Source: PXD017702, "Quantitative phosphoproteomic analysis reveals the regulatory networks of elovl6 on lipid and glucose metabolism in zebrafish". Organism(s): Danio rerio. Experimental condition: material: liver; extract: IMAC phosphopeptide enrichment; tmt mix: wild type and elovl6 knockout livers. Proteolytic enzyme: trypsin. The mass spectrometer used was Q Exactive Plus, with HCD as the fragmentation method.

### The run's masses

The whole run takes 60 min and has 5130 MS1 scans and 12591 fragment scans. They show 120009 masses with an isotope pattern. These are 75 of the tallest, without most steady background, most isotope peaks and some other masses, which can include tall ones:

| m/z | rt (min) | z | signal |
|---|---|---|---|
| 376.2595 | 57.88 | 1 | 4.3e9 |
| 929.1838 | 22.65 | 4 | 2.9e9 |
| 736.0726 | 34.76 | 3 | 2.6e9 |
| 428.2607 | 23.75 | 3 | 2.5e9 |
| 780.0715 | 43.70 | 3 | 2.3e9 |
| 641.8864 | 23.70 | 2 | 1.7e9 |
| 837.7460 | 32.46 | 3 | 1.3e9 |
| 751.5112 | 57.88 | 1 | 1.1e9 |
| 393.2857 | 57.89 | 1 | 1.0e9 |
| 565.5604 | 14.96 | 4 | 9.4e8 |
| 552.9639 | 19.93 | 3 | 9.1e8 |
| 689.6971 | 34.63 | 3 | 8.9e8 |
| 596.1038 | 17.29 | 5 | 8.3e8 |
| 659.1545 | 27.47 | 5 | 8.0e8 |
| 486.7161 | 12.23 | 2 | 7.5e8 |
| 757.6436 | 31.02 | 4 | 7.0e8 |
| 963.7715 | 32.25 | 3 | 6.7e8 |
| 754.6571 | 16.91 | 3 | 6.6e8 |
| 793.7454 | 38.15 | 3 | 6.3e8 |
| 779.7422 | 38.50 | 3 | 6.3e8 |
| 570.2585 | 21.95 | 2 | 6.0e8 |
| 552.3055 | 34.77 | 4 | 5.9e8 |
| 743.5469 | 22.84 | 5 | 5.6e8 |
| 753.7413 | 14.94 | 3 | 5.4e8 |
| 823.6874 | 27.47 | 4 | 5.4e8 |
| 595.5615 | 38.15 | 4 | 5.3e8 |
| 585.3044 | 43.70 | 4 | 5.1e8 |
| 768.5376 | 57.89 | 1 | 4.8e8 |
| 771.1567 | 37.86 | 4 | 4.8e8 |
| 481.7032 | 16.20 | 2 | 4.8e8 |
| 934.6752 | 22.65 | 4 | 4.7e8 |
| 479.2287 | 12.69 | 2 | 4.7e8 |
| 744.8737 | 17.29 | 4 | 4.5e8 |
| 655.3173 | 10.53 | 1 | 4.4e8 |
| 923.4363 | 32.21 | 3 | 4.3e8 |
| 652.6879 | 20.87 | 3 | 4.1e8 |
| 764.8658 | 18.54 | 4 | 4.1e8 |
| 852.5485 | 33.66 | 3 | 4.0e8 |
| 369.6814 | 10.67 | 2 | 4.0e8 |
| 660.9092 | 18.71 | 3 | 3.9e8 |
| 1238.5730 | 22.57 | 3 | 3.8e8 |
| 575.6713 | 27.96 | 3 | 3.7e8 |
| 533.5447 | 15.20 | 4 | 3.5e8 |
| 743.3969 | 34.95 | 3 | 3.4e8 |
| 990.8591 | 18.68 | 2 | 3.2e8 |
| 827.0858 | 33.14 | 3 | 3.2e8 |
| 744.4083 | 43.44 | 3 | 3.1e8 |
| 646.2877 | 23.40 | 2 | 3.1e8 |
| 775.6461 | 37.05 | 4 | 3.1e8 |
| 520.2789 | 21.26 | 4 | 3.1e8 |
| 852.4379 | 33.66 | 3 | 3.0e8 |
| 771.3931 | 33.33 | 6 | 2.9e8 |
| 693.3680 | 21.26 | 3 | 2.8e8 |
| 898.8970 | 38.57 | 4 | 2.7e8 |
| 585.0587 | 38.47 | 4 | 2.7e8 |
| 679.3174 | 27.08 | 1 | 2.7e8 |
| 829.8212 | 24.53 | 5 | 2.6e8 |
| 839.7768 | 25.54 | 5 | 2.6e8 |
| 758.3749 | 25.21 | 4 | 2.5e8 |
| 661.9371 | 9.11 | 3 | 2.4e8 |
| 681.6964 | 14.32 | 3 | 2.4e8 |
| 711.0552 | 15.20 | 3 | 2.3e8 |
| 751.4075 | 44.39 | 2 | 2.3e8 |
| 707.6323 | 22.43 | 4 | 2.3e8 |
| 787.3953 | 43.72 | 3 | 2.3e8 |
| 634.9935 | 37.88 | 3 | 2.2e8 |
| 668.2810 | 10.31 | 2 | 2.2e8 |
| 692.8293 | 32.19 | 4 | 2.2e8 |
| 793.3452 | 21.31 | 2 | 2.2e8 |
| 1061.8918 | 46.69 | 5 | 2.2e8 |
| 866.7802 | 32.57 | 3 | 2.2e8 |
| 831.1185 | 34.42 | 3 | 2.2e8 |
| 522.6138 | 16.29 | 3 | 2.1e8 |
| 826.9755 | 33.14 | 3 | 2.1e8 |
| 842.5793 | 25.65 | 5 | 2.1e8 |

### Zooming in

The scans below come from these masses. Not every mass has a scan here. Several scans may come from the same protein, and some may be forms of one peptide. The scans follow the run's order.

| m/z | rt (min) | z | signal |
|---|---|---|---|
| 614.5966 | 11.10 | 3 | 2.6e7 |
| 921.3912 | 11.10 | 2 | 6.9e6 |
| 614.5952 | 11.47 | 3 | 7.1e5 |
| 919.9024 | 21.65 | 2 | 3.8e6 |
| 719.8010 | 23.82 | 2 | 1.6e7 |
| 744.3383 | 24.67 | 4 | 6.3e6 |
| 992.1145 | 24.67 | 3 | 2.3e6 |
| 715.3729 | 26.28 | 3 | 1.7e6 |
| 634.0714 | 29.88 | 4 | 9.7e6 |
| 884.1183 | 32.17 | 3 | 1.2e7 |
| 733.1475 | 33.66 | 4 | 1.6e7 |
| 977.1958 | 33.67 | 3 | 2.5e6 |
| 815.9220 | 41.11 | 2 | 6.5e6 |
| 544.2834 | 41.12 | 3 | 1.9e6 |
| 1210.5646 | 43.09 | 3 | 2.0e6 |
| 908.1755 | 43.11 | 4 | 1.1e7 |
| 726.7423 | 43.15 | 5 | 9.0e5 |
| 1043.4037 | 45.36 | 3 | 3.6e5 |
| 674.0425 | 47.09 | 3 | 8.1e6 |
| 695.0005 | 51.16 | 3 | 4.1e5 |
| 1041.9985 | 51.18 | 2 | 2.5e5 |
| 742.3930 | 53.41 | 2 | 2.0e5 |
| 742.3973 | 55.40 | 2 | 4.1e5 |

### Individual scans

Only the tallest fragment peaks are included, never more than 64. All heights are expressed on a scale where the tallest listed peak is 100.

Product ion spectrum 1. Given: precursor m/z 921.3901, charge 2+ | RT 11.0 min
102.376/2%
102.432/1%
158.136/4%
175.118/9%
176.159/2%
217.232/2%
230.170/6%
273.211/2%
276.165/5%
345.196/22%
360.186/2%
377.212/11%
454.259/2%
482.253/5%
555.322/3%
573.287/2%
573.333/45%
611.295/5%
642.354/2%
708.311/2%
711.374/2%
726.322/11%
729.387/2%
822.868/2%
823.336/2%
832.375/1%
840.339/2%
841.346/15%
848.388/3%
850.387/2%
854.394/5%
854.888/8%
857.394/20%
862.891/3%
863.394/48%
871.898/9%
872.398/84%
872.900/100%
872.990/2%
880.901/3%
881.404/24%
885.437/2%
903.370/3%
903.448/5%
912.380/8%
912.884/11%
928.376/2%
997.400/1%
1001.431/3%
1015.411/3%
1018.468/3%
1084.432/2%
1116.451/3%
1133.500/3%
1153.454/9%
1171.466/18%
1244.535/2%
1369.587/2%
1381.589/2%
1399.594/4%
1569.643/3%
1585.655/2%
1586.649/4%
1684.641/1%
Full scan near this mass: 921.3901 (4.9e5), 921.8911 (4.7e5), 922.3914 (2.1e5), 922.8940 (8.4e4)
Interpretation: [TMT6plex]-DHEDDSSSS[Phospho]PVTTR [98%]
Peak labels: 175.118 = y1, 230.170 = cleaved tag, 276.165 = y2, 345.196 = b1, 360.186 = y3-NH3, 377.212 = y3, 454.259 = a2, 482.253 = b2, 555.322 = y5-H2O, 573.333 = y5, 611.295 = b3, 642.354 = y6-H3PO4, 708.311 = b4-H2O, 726.322 = b4, 729.387 = y7-H3PO4, 823.336 = b5-H2O, 841.346 = b5, 872.398 = p-H3PO4++, 872.900 = p-H3PO4++ isotope, 903.448 = y9-H3PO4, 912.380 = p-H2O++, 912.884 = p-H2O++ isotope, 928.376 = b6, 997.400 = b7-H2O, 1001.431 = y9, 1015.411 = b7, 1018.468 = y10-H3PO4, 1084.432 = b8-H2O, 1116.451 = y10, 1133.500 = y11-H3PO4, 1171.466 = b9-H3PO4, 1399.594 = y13-H3PO4

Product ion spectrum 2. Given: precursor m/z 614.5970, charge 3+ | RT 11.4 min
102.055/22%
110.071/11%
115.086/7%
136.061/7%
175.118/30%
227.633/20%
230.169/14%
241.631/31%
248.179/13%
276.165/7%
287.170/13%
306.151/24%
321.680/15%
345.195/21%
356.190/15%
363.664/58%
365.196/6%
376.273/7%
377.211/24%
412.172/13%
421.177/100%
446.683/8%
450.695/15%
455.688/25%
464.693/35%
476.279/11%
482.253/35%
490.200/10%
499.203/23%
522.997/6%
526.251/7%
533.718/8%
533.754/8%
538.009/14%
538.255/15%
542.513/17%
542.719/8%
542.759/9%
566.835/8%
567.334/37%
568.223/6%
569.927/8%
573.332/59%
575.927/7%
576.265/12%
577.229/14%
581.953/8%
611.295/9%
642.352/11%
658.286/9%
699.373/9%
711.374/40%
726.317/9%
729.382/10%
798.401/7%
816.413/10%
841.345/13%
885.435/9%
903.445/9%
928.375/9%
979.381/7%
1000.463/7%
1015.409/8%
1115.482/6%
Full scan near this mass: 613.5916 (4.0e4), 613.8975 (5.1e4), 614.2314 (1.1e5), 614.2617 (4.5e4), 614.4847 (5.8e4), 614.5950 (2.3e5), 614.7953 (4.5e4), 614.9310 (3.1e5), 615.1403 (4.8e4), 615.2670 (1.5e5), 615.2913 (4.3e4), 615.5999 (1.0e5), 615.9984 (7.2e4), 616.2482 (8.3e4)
Same neutral mass as scan 1, in a different charge state and at about the same time. Shared peaks include scan 1's b4, b5, b6, b7, y1, y2, y3 and y5.
Interpretation: [TMT6plex]-DHEDDSSSS[Phospho]PVTTR [95%]; [TMT6plex]-DHEDDSSS[Phospho]SPVTTR [5%]
Peak labels, assuming the first: 102.055 = imm E, 110.071 = imm H, 175.118 = y1, 230.169 = cleaved tag, 241.631 = b2++, 276.165 = y2, 287.170 = y5++, 306.151 = b3++, 321.680 = y6-H3PO4++, 345.195 = b1, 363.664 = b4++, 365.196 = y7-H3PO4++, 377.211 = y3, 412.172 = b5-H2O++, 421.177 = b5++, 455.688 = b6-H2O++, 464.693 = b6++, 476.279 = y4, 482.253 = b2, 499.203 = b7-H2O++, 542.719 = b8-H2O++, 573.332 = y5, 611.295 = b3, 642.352 = y6-H3PO4, 726.317 = b4, 729.382 = y7-H3PO4, 816.413 = y8-H3PO4, 841.345 = b5, 903.445 = y9-H3PO4, 928.375 = b6, 1015.409 = b7

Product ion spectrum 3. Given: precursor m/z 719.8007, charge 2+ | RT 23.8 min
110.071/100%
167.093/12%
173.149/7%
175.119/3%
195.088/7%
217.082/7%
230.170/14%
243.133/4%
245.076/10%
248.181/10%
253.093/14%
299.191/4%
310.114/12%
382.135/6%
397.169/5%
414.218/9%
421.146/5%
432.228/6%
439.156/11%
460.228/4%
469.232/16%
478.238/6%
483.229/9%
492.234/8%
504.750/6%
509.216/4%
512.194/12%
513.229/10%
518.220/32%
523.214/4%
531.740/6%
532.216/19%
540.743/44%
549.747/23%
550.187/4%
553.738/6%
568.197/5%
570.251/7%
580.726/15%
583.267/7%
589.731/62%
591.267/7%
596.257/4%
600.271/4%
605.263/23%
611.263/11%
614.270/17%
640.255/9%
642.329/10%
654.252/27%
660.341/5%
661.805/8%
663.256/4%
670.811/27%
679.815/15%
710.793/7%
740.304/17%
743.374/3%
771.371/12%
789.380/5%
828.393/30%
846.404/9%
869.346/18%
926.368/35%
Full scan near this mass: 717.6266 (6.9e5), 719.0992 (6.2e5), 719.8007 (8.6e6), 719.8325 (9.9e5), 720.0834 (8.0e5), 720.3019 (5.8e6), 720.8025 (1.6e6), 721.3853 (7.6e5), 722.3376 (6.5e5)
Interpretation: [TMT6plex]-S[Phospho]DVEEGHDEL [99%]
Peak labels: 110.071 = imm H, 167.093 = internal GH-CO, 195.088 = internal GH, 217.082 = internal DE-CO, 230.170 = cleaved tag, 243.133 = y2-H2O, 245.076 = internal DE, 253.093 = internal HD, 310.114 = internal GHD, 382.135 = internal HDE, 397.169 = b1, 414.218 = b2-H3PO4, 439.156 = internal EGHD, 483.229 = b7-H3PO4++, 512.194 = b2, 513.229 = y4, 523.214 = b7-H2O++, 532.216 = b7++, 540.743 = b8-H3PO4++, 570.251 = y5, 580.726 = b8-H2O++, 583.267 = a3, 589.731 = b8++, 605.263 = b9-H3PO4++, 611.263 = b3, 642.329 = b4-H3PO4, 654.252 = b9++, 670.811 = p-H3PO4++, 710.793 = p-H2O++, 740.304 = b4, 771.371 = b5-H3PO4, 828.393 = b6-H3PO4, 869.346 = b5, 926.368 = b6

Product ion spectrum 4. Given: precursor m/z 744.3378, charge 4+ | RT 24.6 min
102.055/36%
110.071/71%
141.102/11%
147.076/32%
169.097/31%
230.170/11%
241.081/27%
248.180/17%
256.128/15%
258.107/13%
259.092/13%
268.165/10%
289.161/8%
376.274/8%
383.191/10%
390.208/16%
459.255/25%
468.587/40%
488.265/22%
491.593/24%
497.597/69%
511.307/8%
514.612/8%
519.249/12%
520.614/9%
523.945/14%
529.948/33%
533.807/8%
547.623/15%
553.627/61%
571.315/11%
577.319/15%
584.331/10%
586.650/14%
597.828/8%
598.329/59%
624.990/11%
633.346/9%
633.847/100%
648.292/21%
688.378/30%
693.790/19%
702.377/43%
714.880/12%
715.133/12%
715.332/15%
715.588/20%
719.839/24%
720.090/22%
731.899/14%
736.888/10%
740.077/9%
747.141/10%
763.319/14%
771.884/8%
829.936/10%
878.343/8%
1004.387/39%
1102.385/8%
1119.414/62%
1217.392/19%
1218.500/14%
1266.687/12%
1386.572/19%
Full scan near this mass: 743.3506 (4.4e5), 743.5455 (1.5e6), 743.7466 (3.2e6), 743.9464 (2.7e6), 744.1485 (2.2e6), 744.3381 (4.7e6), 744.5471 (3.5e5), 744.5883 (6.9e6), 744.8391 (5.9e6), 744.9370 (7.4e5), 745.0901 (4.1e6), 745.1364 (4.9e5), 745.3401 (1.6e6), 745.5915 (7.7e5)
Interpretation: [TMT6plex]-K[TMT6plex]TAFC[Carbamidomethyl]EAHSPAVN[Deamidated]GS[Phospho]DDEETGGR [90%]
Peak labels: 102.055 = imm E, 110.071 = imm H, 141.102 = internal PA-CO, 169.097 = internal PA, 230.170 = cleaved tag, 241.081 = internal EE-H2O, 256.128 = internal SPA, 259.092 = internal EE, 268.165 = internal PAV, 289.161 = y3, 383.191 = internal PAVN[Deamidated], 390.208 = y4, 468.587 = b8+++, 497.597 = b9+++, 519.249 = y5, 529.948 = b10+++, 533.807 = b5++, 553.627 = b11+++, 586.650 = b12+++, 598.329 = b6++, 624.990 = b13+++, 633.847 = b7++, 648.292 = y6, 693.790 = y14-H3PO4++, 702.377 = b8++, 719.839 = p-H3PO4++++, 720.090 = p-H3PO4++++ isotope, 736.888 = b9-H2O++, 740.077 = p-NH3++++, 763.319 = y7, 829.936 = b11++, 878.343 = y8, 1004.387 = y10-H3PO4, 1119.414 = y11-H3PO4, 1217.392 = y11, 1266.687 = b7, 1386.572 = y14-H3PO4

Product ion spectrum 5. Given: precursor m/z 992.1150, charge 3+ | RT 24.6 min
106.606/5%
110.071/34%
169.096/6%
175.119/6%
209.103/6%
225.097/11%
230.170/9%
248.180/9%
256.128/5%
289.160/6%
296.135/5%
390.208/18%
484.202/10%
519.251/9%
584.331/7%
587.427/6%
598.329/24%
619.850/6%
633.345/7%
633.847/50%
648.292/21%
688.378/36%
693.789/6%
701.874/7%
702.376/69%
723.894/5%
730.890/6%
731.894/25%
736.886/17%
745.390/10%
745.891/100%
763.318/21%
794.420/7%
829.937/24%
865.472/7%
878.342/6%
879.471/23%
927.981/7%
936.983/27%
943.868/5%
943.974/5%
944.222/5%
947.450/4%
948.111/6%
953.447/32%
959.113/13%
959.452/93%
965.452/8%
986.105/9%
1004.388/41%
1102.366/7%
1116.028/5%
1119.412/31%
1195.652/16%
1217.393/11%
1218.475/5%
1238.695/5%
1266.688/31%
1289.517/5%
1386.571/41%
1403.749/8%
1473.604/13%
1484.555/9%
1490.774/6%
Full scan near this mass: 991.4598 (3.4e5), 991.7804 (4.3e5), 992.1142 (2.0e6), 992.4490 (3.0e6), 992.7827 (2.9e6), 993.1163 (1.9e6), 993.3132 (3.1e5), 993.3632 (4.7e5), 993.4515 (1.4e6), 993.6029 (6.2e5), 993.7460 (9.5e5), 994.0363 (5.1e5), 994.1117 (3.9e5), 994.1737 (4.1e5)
Same neutral mass as scan 4, in a different charge state and at about the same time. Shared peaks include that scan's b11++, y3, y4, y5, y6, y7, y8 and y11.
Interpretation: [TMT6plex]-K[TMT6plex]TAFC[Carbamidomethyl]EAHSPAVN[Deamidated]GS[Phospho]DDEETGGR [90%]
Peak labels: 110.071 = imm H, 169.096 = internal PA, 175.119 = y1, 209.103 = internal AH, 225.097 = internal HS, 230.170 = cleaved tag, 256.128 = internal SPA, 289.160 = y3, 296.135 = internal AHS, 390.208 = y4, 519.251 = y5, 587.427 = b1, 598.329 = b6++, 633.847 = b7++, 648.292 = y6, 693.789 = y14-H3PO4++, 702.376 = b8++, 736.886 = b9-H2O++, 745.891 = b9++, 763.318 = y7, 794.420 = b10++, 829.937 = b11++, 878.342 = y8, 879.471 = b12++, 927.981 = b13-H2O++, 936.983 = b13++, 959.452 = p-H3PO4+++, 986.105 = p-H2O+++, 1004.388 = y10-H3PO4, 1102.366 = y10, 1119.412 = y11-H3PO4, 1195.652 = b6, 1217.393 = y11, 1218.475 = y12-H3PO4, 1238.695 = a7, 1266.688 = b7, 1289.517 = y13-H3PO4, 1386.571 = y14-H3PO4, 1403.749 = b8, 1473.604 = y15-H3PO4, 1484.555 = y14, 1490.774 = b9

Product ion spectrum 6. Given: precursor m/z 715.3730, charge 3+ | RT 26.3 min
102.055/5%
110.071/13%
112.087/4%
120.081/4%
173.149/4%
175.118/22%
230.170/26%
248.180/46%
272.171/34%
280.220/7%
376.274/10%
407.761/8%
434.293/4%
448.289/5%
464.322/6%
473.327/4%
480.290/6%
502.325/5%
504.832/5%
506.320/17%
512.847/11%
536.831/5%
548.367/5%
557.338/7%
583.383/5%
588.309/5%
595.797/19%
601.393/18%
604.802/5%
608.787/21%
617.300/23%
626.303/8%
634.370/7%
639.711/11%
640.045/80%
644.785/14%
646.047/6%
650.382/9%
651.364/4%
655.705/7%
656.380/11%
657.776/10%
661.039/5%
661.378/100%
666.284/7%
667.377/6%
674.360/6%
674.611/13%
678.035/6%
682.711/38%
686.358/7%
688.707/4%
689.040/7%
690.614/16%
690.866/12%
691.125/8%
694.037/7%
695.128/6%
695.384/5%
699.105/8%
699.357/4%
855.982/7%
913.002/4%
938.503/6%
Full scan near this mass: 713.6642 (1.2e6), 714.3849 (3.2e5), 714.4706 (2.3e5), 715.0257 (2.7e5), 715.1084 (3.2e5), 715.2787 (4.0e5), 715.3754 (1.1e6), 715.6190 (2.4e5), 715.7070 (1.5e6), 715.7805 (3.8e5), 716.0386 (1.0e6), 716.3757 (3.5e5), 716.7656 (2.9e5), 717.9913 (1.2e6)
Interpretation: [TMT6plex]-K[TMT6plex]M[Oxidation]PQLTASM[Oxidation]NIS[Phospho]PR [25%]; [TMT6plex]-K[TMT6plex]M[Oxidation]PQLTAS[Phospho]M[Oxidation]NISPR [20%]; [TMT6plex]-K[TMT6plex]M[Oxidation]PQLT[Phospho]ASM[Oxidation]NISPR [15%]; something unlisted [40%]
Peak labels, assuming the first: 112.087 = imm R-NH3, 175.118 = y1, 230.170 = cleaved tag, 272.171 = y2, 480.290 = b4++, 536.831 = b5++, 682.711 = p-H3PO4+++, 694.037 = p-CH4SO+++

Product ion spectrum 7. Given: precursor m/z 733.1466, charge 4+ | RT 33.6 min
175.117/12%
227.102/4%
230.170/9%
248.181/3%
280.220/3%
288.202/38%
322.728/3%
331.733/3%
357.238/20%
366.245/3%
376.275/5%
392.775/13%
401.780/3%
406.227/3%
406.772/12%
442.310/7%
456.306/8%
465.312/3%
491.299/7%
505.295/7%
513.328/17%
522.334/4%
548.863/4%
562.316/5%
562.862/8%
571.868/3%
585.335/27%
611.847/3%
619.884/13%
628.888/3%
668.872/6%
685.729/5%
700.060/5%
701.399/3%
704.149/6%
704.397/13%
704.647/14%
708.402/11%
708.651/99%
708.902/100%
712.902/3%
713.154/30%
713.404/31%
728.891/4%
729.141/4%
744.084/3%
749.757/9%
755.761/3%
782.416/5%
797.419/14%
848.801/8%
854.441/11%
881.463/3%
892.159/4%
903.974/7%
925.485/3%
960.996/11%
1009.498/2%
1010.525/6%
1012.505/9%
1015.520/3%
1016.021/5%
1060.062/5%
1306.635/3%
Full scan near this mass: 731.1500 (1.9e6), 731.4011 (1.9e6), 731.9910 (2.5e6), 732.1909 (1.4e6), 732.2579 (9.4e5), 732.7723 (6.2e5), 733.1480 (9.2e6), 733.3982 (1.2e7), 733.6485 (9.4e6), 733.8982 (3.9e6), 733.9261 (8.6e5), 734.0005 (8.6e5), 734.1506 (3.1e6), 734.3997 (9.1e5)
Interpretation: [TMT6plex]-K[TMT6plex]GS[Phospho]VVNVNPTNIRPQSDAPEIR [99%]
Peak labels: 175.117 = y1, 227.102 = internal PE, 230.170 = cleaved tag, 288.202 = y2, 322.728 = b2++, 357.238 = b3-H3PO4++, 406.227 = b3++, 406.772 = b4-H3PO4++, 456.306 = b5-H3PO4++, 505.295 = b5++, 513.328 = b6-H3PO4++, 562.316 = b6++, 562.862 = b7-H3PO4++, 585.335 = y5, 611.847 = b7++, 619.884 = b8-H3PO4++, 668.872 = b8++, 708.651 = p-H3PO4++++, 708.902 = p-H3PO4++++ isotope, 728.891 = p-NH3++++, 729.141 = p-NH3++++ isotope, 782.416 = b17+++, 797.419 = y14++, 854.441 = y15++, 881.463 = b20+++, 903.974 = y16++, 960.996 = y17++, 1010.525 = y18++, 1012.505 = y9, 1060.062 = y19++

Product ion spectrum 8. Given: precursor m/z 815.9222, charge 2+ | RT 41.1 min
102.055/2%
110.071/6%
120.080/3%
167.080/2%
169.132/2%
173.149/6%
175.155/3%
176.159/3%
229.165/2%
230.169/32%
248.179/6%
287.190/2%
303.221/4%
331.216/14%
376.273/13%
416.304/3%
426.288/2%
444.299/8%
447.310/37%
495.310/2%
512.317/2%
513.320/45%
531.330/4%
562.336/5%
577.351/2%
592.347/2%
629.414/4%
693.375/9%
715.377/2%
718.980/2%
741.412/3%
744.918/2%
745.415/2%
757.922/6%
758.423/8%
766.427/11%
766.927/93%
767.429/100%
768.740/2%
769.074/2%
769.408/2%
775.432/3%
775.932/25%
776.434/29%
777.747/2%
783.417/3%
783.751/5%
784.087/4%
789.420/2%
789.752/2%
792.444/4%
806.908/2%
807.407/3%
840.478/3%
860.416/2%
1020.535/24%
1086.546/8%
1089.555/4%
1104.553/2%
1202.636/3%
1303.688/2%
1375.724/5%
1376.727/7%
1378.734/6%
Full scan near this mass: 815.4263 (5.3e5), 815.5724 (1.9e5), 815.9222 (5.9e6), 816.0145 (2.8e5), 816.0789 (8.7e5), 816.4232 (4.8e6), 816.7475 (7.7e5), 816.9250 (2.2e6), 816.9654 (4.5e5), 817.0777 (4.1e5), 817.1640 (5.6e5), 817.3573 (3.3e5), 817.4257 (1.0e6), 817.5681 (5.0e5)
Interpretation: [TMT6plex]-TIS[Phospho]PMVMDAK[TMT6plex] [99%]
Peak labels: 230.169 = cleaved tag, 303.221 = a1, 331.216 = b1, 376.273 = y1, 416.304 = a2, 426.288 = b2-H2O, 444.299 = b2, 447.310 = y2, 513.320 = b3-H3PO4, 562.336 = y3, 693.375 = y4, 741.412 = b5-H3PO4, 766.927 = p-H3PO4++, 767.429 = p-H3PO4++ isotope, 792.444 = y5, 806.908 = p-H2O++, 807.407 = p-NH3++, 840.478 = b6-H3PO4, 1020.535 = y7, 1086.546 = b8-H3PO4, 1089.555 = y8-H3PO4, 1202.636 = y9-H3PO4

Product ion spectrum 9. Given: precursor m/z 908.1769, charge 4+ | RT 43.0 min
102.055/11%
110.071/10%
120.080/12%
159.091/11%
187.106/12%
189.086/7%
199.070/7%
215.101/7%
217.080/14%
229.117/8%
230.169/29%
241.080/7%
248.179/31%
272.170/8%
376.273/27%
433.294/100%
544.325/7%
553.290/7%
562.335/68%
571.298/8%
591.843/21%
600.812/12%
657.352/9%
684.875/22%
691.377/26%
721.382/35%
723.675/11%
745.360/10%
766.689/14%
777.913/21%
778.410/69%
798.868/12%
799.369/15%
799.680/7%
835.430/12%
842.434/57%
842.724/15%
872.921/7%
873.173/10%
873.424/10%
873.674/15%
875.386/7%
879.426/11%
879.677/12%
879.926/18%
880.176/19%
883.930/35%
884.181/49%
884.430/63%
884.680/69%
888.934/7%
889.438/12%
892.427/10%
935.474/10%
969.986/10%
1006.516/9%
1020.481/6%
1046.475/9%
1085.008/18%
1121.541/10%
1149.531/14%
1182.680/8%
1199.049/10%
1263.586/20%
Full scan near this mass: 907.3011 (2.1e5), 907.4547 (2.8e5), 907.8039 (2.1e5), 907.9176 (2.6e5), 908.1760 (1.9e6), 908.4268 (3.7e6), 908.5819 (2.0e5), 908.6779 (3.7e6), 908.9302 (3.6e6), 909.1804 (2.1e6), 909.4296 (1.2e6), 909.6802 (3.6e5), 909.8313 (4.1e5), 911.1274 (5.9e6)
Interpretation: [TMT6plex]-LHK[TMT6plex]TEDGEWEWS[Phospho]DDELDVESEEGK[TMT6plex] [99%]
Peak labels: 102.055 = imm E, 110.071 = imm H, 159.091 = imm W, 187.106 = internal DV-CO, 189.086 = internal ES-CO, 199.070 = internal ES-H2O, 215.101 = internal DV, 217.080 = internal ES, 229.117 = internal LD, 230.169 = cleaved tag, 376.273 = y1, 433.294 = y2, 544.325 = y3-H2O, 562.335 = y3, 591.843 = b6++, 684.875 = b8++, 691.377 = y4, 777.913 = b9++, 778.410 = y5, 842.434 = b10++, 875.386 = b17+++, 889.438 = y6-H2O, 935.474 = b11++, 969.986 = b12-H3PO4++, 1006.516 = y7, 1085.008 = b14-H3PO4++, 1121.541 = y8, 1149.531 = b15-H3PO4++, 1182.680 = b6, 1263.586 = b17-H3PO4++

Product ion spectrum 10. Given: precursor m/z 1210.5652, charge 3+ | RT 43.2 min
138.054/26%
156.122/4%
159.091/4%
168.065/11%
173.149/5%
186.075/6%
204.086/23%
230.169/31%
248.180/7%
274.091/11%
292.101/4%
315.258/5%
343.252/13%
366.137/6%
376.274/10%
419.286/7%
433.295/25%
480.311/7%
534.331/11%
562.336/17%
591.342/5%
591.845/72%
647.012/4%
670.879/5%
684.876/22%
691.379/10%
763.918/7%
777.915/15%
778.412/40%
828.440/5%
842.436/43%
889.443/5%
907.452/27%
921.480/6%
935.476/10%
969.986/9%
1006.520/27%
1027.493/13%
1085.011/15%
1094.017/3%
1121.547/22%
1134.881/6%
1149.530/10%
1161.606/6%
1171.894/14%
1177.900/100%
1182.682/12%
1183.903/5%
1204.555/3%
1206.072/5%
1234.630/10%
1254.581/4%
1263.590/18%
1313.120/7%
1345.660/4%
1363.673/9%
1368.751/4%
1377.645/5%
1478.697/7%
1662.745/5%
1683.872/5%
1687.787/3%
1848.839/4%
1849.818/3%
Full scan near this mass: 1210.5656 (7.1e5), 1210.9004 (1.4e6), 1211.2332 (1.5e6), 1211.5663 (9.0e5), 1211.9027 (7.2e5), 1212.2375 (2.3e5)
Same neutral mass as scan 9, at another charge and at about the same time. Recurring here: scan 9's b11++, y1, y2, y3, y4, y5, y7 and y8.
Interpretation: [TMT6plex]-LHK[TMT6plex]TEDGEWEWS[Phospho]DDELDVESEEGK[TMT6plex] [99%]
Peak labels: 159.091 = imm W, 230.169 = cleaved tag, 315.258 = a1, 343.252 = b1, 376.274 = y1, 419.286 = b3++, 433.295 = y2, 480.311 = b2, 534.331 = b5++, 562.336 = y3, 591.845 = b6++, 684.876 = b8++, 691.379 = y4, 777.915 = b9++, 778.412 = y5, 842.436 = b10++, 889.443 = y6-H2O, 907.452 = y6, 935.476 = b11++, 969.986 = b12-H3PO4++, 1006.520 = y7, 1027.493 = b13-H3PO4++, 1085.011 = b14-H3PO4++, 1121.547 = y8, 1149.530 = b15-H3PO4++, 1177.900 = p-H3PO4+++, 1182.682 = b6, 1204.555 = p-H2O+++, 1206.072 = b16-H3PO4++, 1234.630 = y9, 1263.590 = b17-H3PO4++, 1313.120 = b18-H3PO4++, 1345.660 = y10-H2O, 1363.673 = y10, 1368.751 = b8, 1377.645 = b19-H3PO4++, 1478.697 = y11, 1662.745 = y13-H3PO4, 1683.872 = b10, 1848.839 = y14-H3PO4

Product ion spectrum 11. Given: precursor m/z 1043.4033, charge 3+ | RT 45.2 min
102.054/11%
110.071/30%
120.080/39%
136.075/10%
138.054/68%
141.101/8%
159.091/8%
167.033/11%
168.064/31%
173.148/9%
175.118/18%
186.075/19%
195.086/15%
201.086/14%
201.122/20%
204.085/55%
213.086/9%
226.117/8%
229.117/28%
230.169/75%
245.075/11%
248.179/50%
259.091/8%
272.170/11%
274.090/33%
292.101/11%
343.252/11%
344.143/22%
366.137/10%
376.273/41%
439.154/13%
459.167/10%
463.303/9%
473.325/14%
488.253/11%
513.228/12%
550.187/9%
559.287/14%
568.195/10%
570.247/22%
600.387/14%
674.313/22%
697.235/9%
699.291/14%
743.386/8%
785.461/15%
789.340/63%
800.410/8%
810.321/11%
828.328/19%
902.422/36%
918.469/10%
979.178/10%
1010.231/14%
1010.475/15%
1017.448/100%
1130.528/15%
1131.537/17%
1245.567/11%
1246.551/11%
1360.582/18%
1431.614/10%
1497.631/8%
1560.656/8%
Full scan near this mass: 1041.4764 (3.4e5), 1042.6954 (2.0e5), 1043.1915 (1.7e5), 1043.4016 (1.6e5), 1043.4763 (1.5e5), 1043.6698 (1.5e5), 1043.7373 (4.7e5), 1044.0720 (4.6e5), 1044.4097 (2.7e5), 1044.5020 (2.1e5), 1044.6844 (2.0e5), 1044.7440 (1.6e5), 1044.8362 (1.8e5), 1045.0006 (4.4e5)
Interpretation: [TMT6plex]-EEADDLDLDDAEEDDS[Phospho]DVEEGHDEL [99%]
Peak labels: 102.054 = imm E, 110.071 = imm H, 230.169 = cleaved tag, 344.143 = internal DDL, 439.154 = internal EGHD, 459.167 = internal DDLD, 488.253 = b2, 513.228 = y4, 559.287 = b3, 570.247 = y5, 674.313 = b4, 699.291 = y6, 789.340 = b5, 810.321 = y7-H2O, 828.328 = y7, 902.422 = b6, 1017.448 = b7, 1130.528 = b8, 1131.537 = b8 isotope, 1245.567 = b9, 1360.582 = b10, 1431.614 = b11, 1560.656 = b12

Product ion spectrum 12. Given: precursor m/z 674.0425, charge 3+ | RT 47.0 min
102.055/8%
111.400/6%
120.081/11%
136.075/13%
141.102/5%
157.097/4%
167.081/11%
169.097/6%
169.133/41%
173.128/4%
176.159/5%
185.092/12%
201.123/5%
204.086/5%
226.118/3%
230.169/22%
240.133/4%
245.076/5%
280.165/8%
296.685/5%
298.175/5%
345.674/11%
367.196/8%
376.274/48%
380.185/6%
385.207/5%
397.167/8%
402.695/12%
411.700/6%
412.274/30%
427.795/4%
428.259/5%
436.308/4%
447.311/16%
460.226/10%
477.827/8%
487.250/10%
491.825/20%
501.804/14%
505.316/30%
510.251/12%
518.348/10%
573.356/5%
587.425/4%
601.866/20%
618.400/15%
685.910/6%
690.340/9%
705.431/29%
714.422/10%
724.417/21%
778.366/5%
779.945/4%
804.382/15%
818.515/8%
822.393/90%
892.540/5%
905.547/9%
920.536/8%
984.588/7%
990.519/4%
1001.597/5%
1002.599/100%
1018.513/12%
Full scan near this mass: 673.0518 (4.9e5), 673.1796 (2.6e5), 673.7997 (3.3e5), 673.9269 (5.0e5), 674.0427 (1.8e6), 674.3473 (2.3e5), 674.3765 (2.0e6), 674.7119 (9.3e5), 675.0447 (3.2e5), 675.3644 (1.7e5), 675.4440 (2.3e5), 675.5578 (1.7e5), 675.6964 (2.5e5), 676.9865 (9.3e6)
Interpretation: none found

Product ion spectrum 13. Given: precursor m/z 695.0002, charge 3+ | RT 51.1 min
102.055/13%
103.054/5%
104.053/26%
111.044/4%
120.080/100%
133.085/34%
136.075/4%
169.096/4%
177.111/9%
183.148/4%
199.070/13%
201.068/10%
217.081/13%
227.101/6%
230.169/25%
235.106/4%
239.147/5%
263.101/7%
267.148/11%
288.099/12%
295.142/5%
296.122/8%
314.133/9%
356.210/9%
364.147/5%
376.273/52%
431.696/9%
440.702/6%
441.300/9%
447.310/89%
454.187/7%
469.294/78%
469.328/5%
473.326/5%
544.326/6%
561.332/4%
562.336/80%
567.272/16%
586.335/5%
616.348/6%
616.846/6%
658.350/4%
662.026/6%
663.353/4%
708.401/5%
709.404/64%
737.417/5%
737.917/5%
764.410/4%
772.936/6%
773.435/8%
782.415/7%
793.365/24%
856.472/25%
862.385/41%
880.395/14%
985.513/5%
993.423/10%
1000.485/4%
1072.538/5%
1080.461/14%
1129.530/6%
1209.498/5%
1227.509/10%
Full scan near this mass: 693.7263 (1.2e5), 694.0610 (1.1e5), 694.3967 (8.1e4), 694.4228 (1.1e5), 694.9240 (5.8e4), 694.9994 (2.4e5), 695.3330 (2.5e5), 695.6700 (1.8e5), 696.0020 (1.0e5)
Interpretation: [TMT6plex]-GS[Phospho]IPESMSEFFDAK[TMT6plex] [99%]
Peak labels: 102.055 = imm E, 104.053 = imm M, 120.080 = imm F, 199.070 = internal ES-H2O, 217.081 = internal ES, 227.101 = internal PE, 230.169 = cleaved tag, 235.106 = internal FD-CO, 263.101 = internal FD, 267.148 = internal FF-CO, 295.142 = internal FF, 296.122 = internal PES-H2O, 314.133 = internal PES, 356.210 = b2-H3PO4, 364.147 = internal SEF, 376.273 = y1, 447.310 = y2, 454.187 = b2, 469.294 = b3-H3PO4, 544.326 = y3-H2O, 562.336 = y3, 567.272 = b3, 709.404 = y4, 782.415 = b6-H3PO4, 793.365 = b5, 856.472 = y5, 862.385 = b6-H2O, 880.395 = b6, 985.513 = y6, 993.423 = b7-H2O, 1000.485 = b8-H3PO4, 1072.538 = y7, 1080.461 = b8-H2O, 1129.530 = b9-H3PO4, 1209.498 = b9-H2O, 1227.509 = b9

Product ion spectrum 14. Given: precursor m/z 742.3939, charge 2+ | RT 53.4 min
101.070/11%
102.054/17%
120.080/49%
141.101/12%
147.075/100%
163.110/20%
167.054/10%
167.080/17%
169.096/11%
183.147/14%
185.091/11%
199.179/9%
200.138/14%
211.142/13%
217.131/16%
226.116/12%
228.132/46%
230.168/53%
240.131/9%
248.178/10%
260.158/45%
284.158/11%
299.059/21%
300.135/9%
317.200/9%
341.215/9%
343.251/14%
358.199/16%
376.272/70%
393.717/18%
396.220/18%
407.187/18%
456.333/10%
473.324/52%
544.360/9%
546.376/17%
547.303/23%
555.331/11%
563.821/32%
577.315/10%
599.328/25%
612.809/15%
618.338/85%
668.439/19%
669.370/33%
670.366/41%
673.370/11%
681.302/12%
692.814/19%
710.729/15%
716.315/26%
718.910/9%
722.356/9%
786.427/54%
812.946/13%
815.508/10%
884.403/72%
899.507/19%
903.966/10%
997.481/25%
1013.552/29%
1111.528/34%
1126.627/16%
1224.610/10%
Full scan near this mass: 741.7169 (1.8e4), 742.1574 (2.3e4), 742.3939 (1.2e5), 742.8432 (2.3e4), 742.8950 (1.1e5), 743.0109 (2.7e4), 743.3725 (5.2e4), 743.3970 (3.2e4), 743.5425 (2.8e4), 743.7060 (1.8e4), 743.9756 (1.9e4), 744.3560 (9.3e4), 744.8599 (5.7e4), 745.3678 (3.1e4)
Interpretation: [TMT6plex]-TFS[Phospho]APAINLLQ [95%]
Peak labels: 101.070 = imm Q, 120.080 = imm F, 147.075 = y1, 230.168 = cleaved tag, 240.131 = internal APA, 260.158 = y2, 341.215 = internal INL, 396.220 = internal PAIN, 547.303 = b3-H3PO4, 618.338 = b4-H3PO4, 716.315 = b4, 786.427 = b6-H3PO4, 884.403 = b6, 899.507 = b7-H3PO4, 997.481 = b7, 1013.552 = b8-H3PO4, 1111.528 = b8, 1126.627 = b9-H3PO4, 1224.610 = b9

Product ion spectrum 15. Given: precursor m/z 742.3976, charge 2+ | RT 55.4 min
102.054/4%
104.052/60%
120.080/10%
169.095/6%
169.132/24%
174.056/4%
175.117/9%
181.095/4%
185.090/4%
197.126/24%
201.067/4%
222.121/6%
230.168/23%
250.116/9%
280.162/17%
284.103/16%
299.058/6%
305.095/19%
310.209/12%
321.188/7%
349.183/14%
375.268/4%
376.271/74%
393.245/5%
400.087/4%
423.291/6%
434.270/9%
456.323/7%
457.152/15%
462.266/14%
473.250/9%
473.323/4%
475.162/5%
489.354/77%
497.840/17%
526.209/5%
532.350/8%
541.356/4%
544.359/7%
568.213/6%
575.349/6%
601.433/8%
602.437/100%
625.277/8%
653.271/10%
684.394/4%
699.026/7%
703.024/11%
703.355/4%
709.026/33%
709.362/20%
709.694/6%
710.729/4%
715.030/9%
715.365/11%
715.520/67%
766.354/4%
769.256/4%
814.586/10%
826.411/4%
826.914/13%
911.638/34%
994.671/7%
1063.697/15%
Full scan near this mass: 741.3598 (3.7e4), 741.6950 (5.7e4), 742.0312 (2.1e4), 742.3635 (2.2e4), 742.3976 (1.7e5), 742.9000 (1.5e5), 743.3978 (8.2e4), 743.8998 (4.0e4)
Interpretation: [Acetyl]-MMST[Phospho]PVILLK[TMT6plex] [98%]
Peak labels: 104.052 = imm M, 169.132 = internal PV-CO, 174.056 = b1, 197.126 = internal PV, 230.168 = cleaved tag, 305.095 = b2, 310.209 = internal PVI, 376.271 = y1, 400.087 = internal MST[Phospho], 423.291 = internal PVIL, 456.323 = y6++, 475.162 = b4-H3PO4, 489.354 = y2, 497.840 = y7-H3PO4++, 541.356 = y8-H3PO4++, 602.437 = y3, 715.520 = y4, 769.256 = b6, 814.586 = y5, 911.638 = y6, 994.671 = y7-H3PO4

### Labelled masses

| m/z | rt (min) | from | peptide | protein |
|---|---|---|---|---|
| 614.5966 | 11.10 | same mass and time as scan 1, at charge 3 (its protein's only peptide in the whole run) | [TMT6plex]-DHEDDSSSS[Phospho]PVTTR | arb2a (rests on one peptide) |
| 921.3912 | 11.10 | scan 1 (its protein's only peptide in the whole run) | [TMT6plex]-DHEDDSSSS[Phospho]PVTTR | arb2a (rests on one peptide) |
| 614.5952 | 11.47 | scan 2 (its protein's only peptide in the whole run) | [TMT6plex]-DHEDDSSSS[Phospho]PVTTR (site uncertain) | arb2a (rests on one peptide) |
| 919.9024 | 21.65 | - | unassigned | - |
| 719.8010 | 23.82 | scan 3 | [TMT6plex]-S[Phospho]DVEEGHDEL | p4hb |
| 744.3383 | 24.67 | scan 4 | [TMT6plex]-K[TMT6plex]TAFC[Carbamidomethyl]EAHSPAVN[Deamidated]GS[Phospho]DDEETGGR | brpf3b |
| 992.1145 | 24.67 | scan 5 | [TMT6plex]-K[TMT6plex]TAFC[Carbamidomethyl]EAHSPAVN[Deamidated]GS[Phospho]DDEETGGR | brpf3b |
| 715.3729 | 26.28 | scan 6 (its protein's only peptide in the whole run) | [TMT6plex]-K[TMT6plex]M[Oxidation]PQLTASM[Oxidation]NIS[Phospho]PR (only a guess) | taf6l, if the peptide is right (rests on one peptide) |
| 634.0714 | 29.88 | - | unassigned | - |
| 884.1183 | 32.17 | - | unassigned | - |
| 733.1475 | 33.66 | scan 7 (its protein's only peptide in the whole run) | [TMT6plex]-K[TMT6plex]GS[Phospho]VVNVNPTNIRPQSDAPEIR | non-specific serine/threonine protein kinase (A0A8M3B8F4) (rests on one peptide) |
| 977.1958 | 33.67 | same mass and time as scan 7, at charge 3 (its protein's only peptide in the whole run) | [TMT6plex]-K[TMT6plex]GS[Phospho]VVNVNPTNIRPQSDAPEIR | non-specific serine/threonine protein kinase (A0A8M3B8F4) (rests on one peptide) |
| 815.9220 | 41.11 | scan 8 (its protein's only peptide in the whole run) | [TMT6plex]-TIS[Phospho]PMVMDAK[TMT6plex] | vclb (rests on one peptide) |
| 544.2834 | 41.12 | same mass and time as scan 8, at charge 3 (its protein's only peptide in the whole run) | [TMT6plex]-TIS[Phospho]PMVMDAK[TMT6plex] | vclb (rests on one peptide) |
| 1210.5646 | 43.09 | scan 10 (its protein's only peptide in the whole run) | [TMT6plex]-LHK[TMT6plex]TEDGEWEWS[Phospho]DDELDVESEEGK[TMT6plex] | oxsr1a (rests on one peptide) |
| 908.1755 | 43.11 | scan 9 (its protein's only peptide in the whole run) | [TMT6plex]-LHK[TMT6plex]TEDGEWEWS[Phospho]DDELDVESEEGK[TMT6plex] | oxsr1a (rests on one peptide) |
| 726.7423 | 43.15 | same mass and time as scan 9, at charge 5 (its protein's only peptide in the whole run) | [TMT6plex]-LHK[TMT6plex]TEDGEWEWS[Phospho]DDELDVESEEGK[TMT6plex] | oxsr1a (rests on one peptide) |
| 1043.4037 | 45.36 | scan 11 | [TMT6plex]-EEADDLDLDDAEEDDS[Phospho]DVEEGHDEL | p4hb |
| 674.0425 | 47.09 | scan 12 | unassigned | - |
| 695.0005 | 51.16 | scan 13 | [TMT6plex]-GS[Phospho]IPESMSEFFDAK[TMT6plex] | osbpl3a |
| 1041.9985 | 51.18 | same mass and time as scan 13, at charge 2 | [TMT6plex]-GS[Phospho]IPESMSEFFDAK[TMT6plex] | osbpl3a |
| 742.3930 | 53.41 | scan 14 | [TMT6plex]-TFS[Phospho]APAINLLQ | osbpl3a |
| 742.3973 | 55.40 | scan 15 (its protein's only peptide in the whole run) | [Acetyl]-MMST[Phospho]PVILLK[TMT6plex] | cct7 (rests on one peptide) |

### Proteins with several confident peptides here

- Scans 3 and 11: 2 peptides of Protein disulfide-isomerase (p4hb, A0A0R4IPV5). These scans cover residues 485-509 of its 509 residues.
- Scans 13 and 14: 2 peptides of Oxysterol-binding protein-related protein 3a isoform X1 (osbpl3a, A0AC58HY28). These scans cover residues 232-242 and 368-381 of its 813 residues.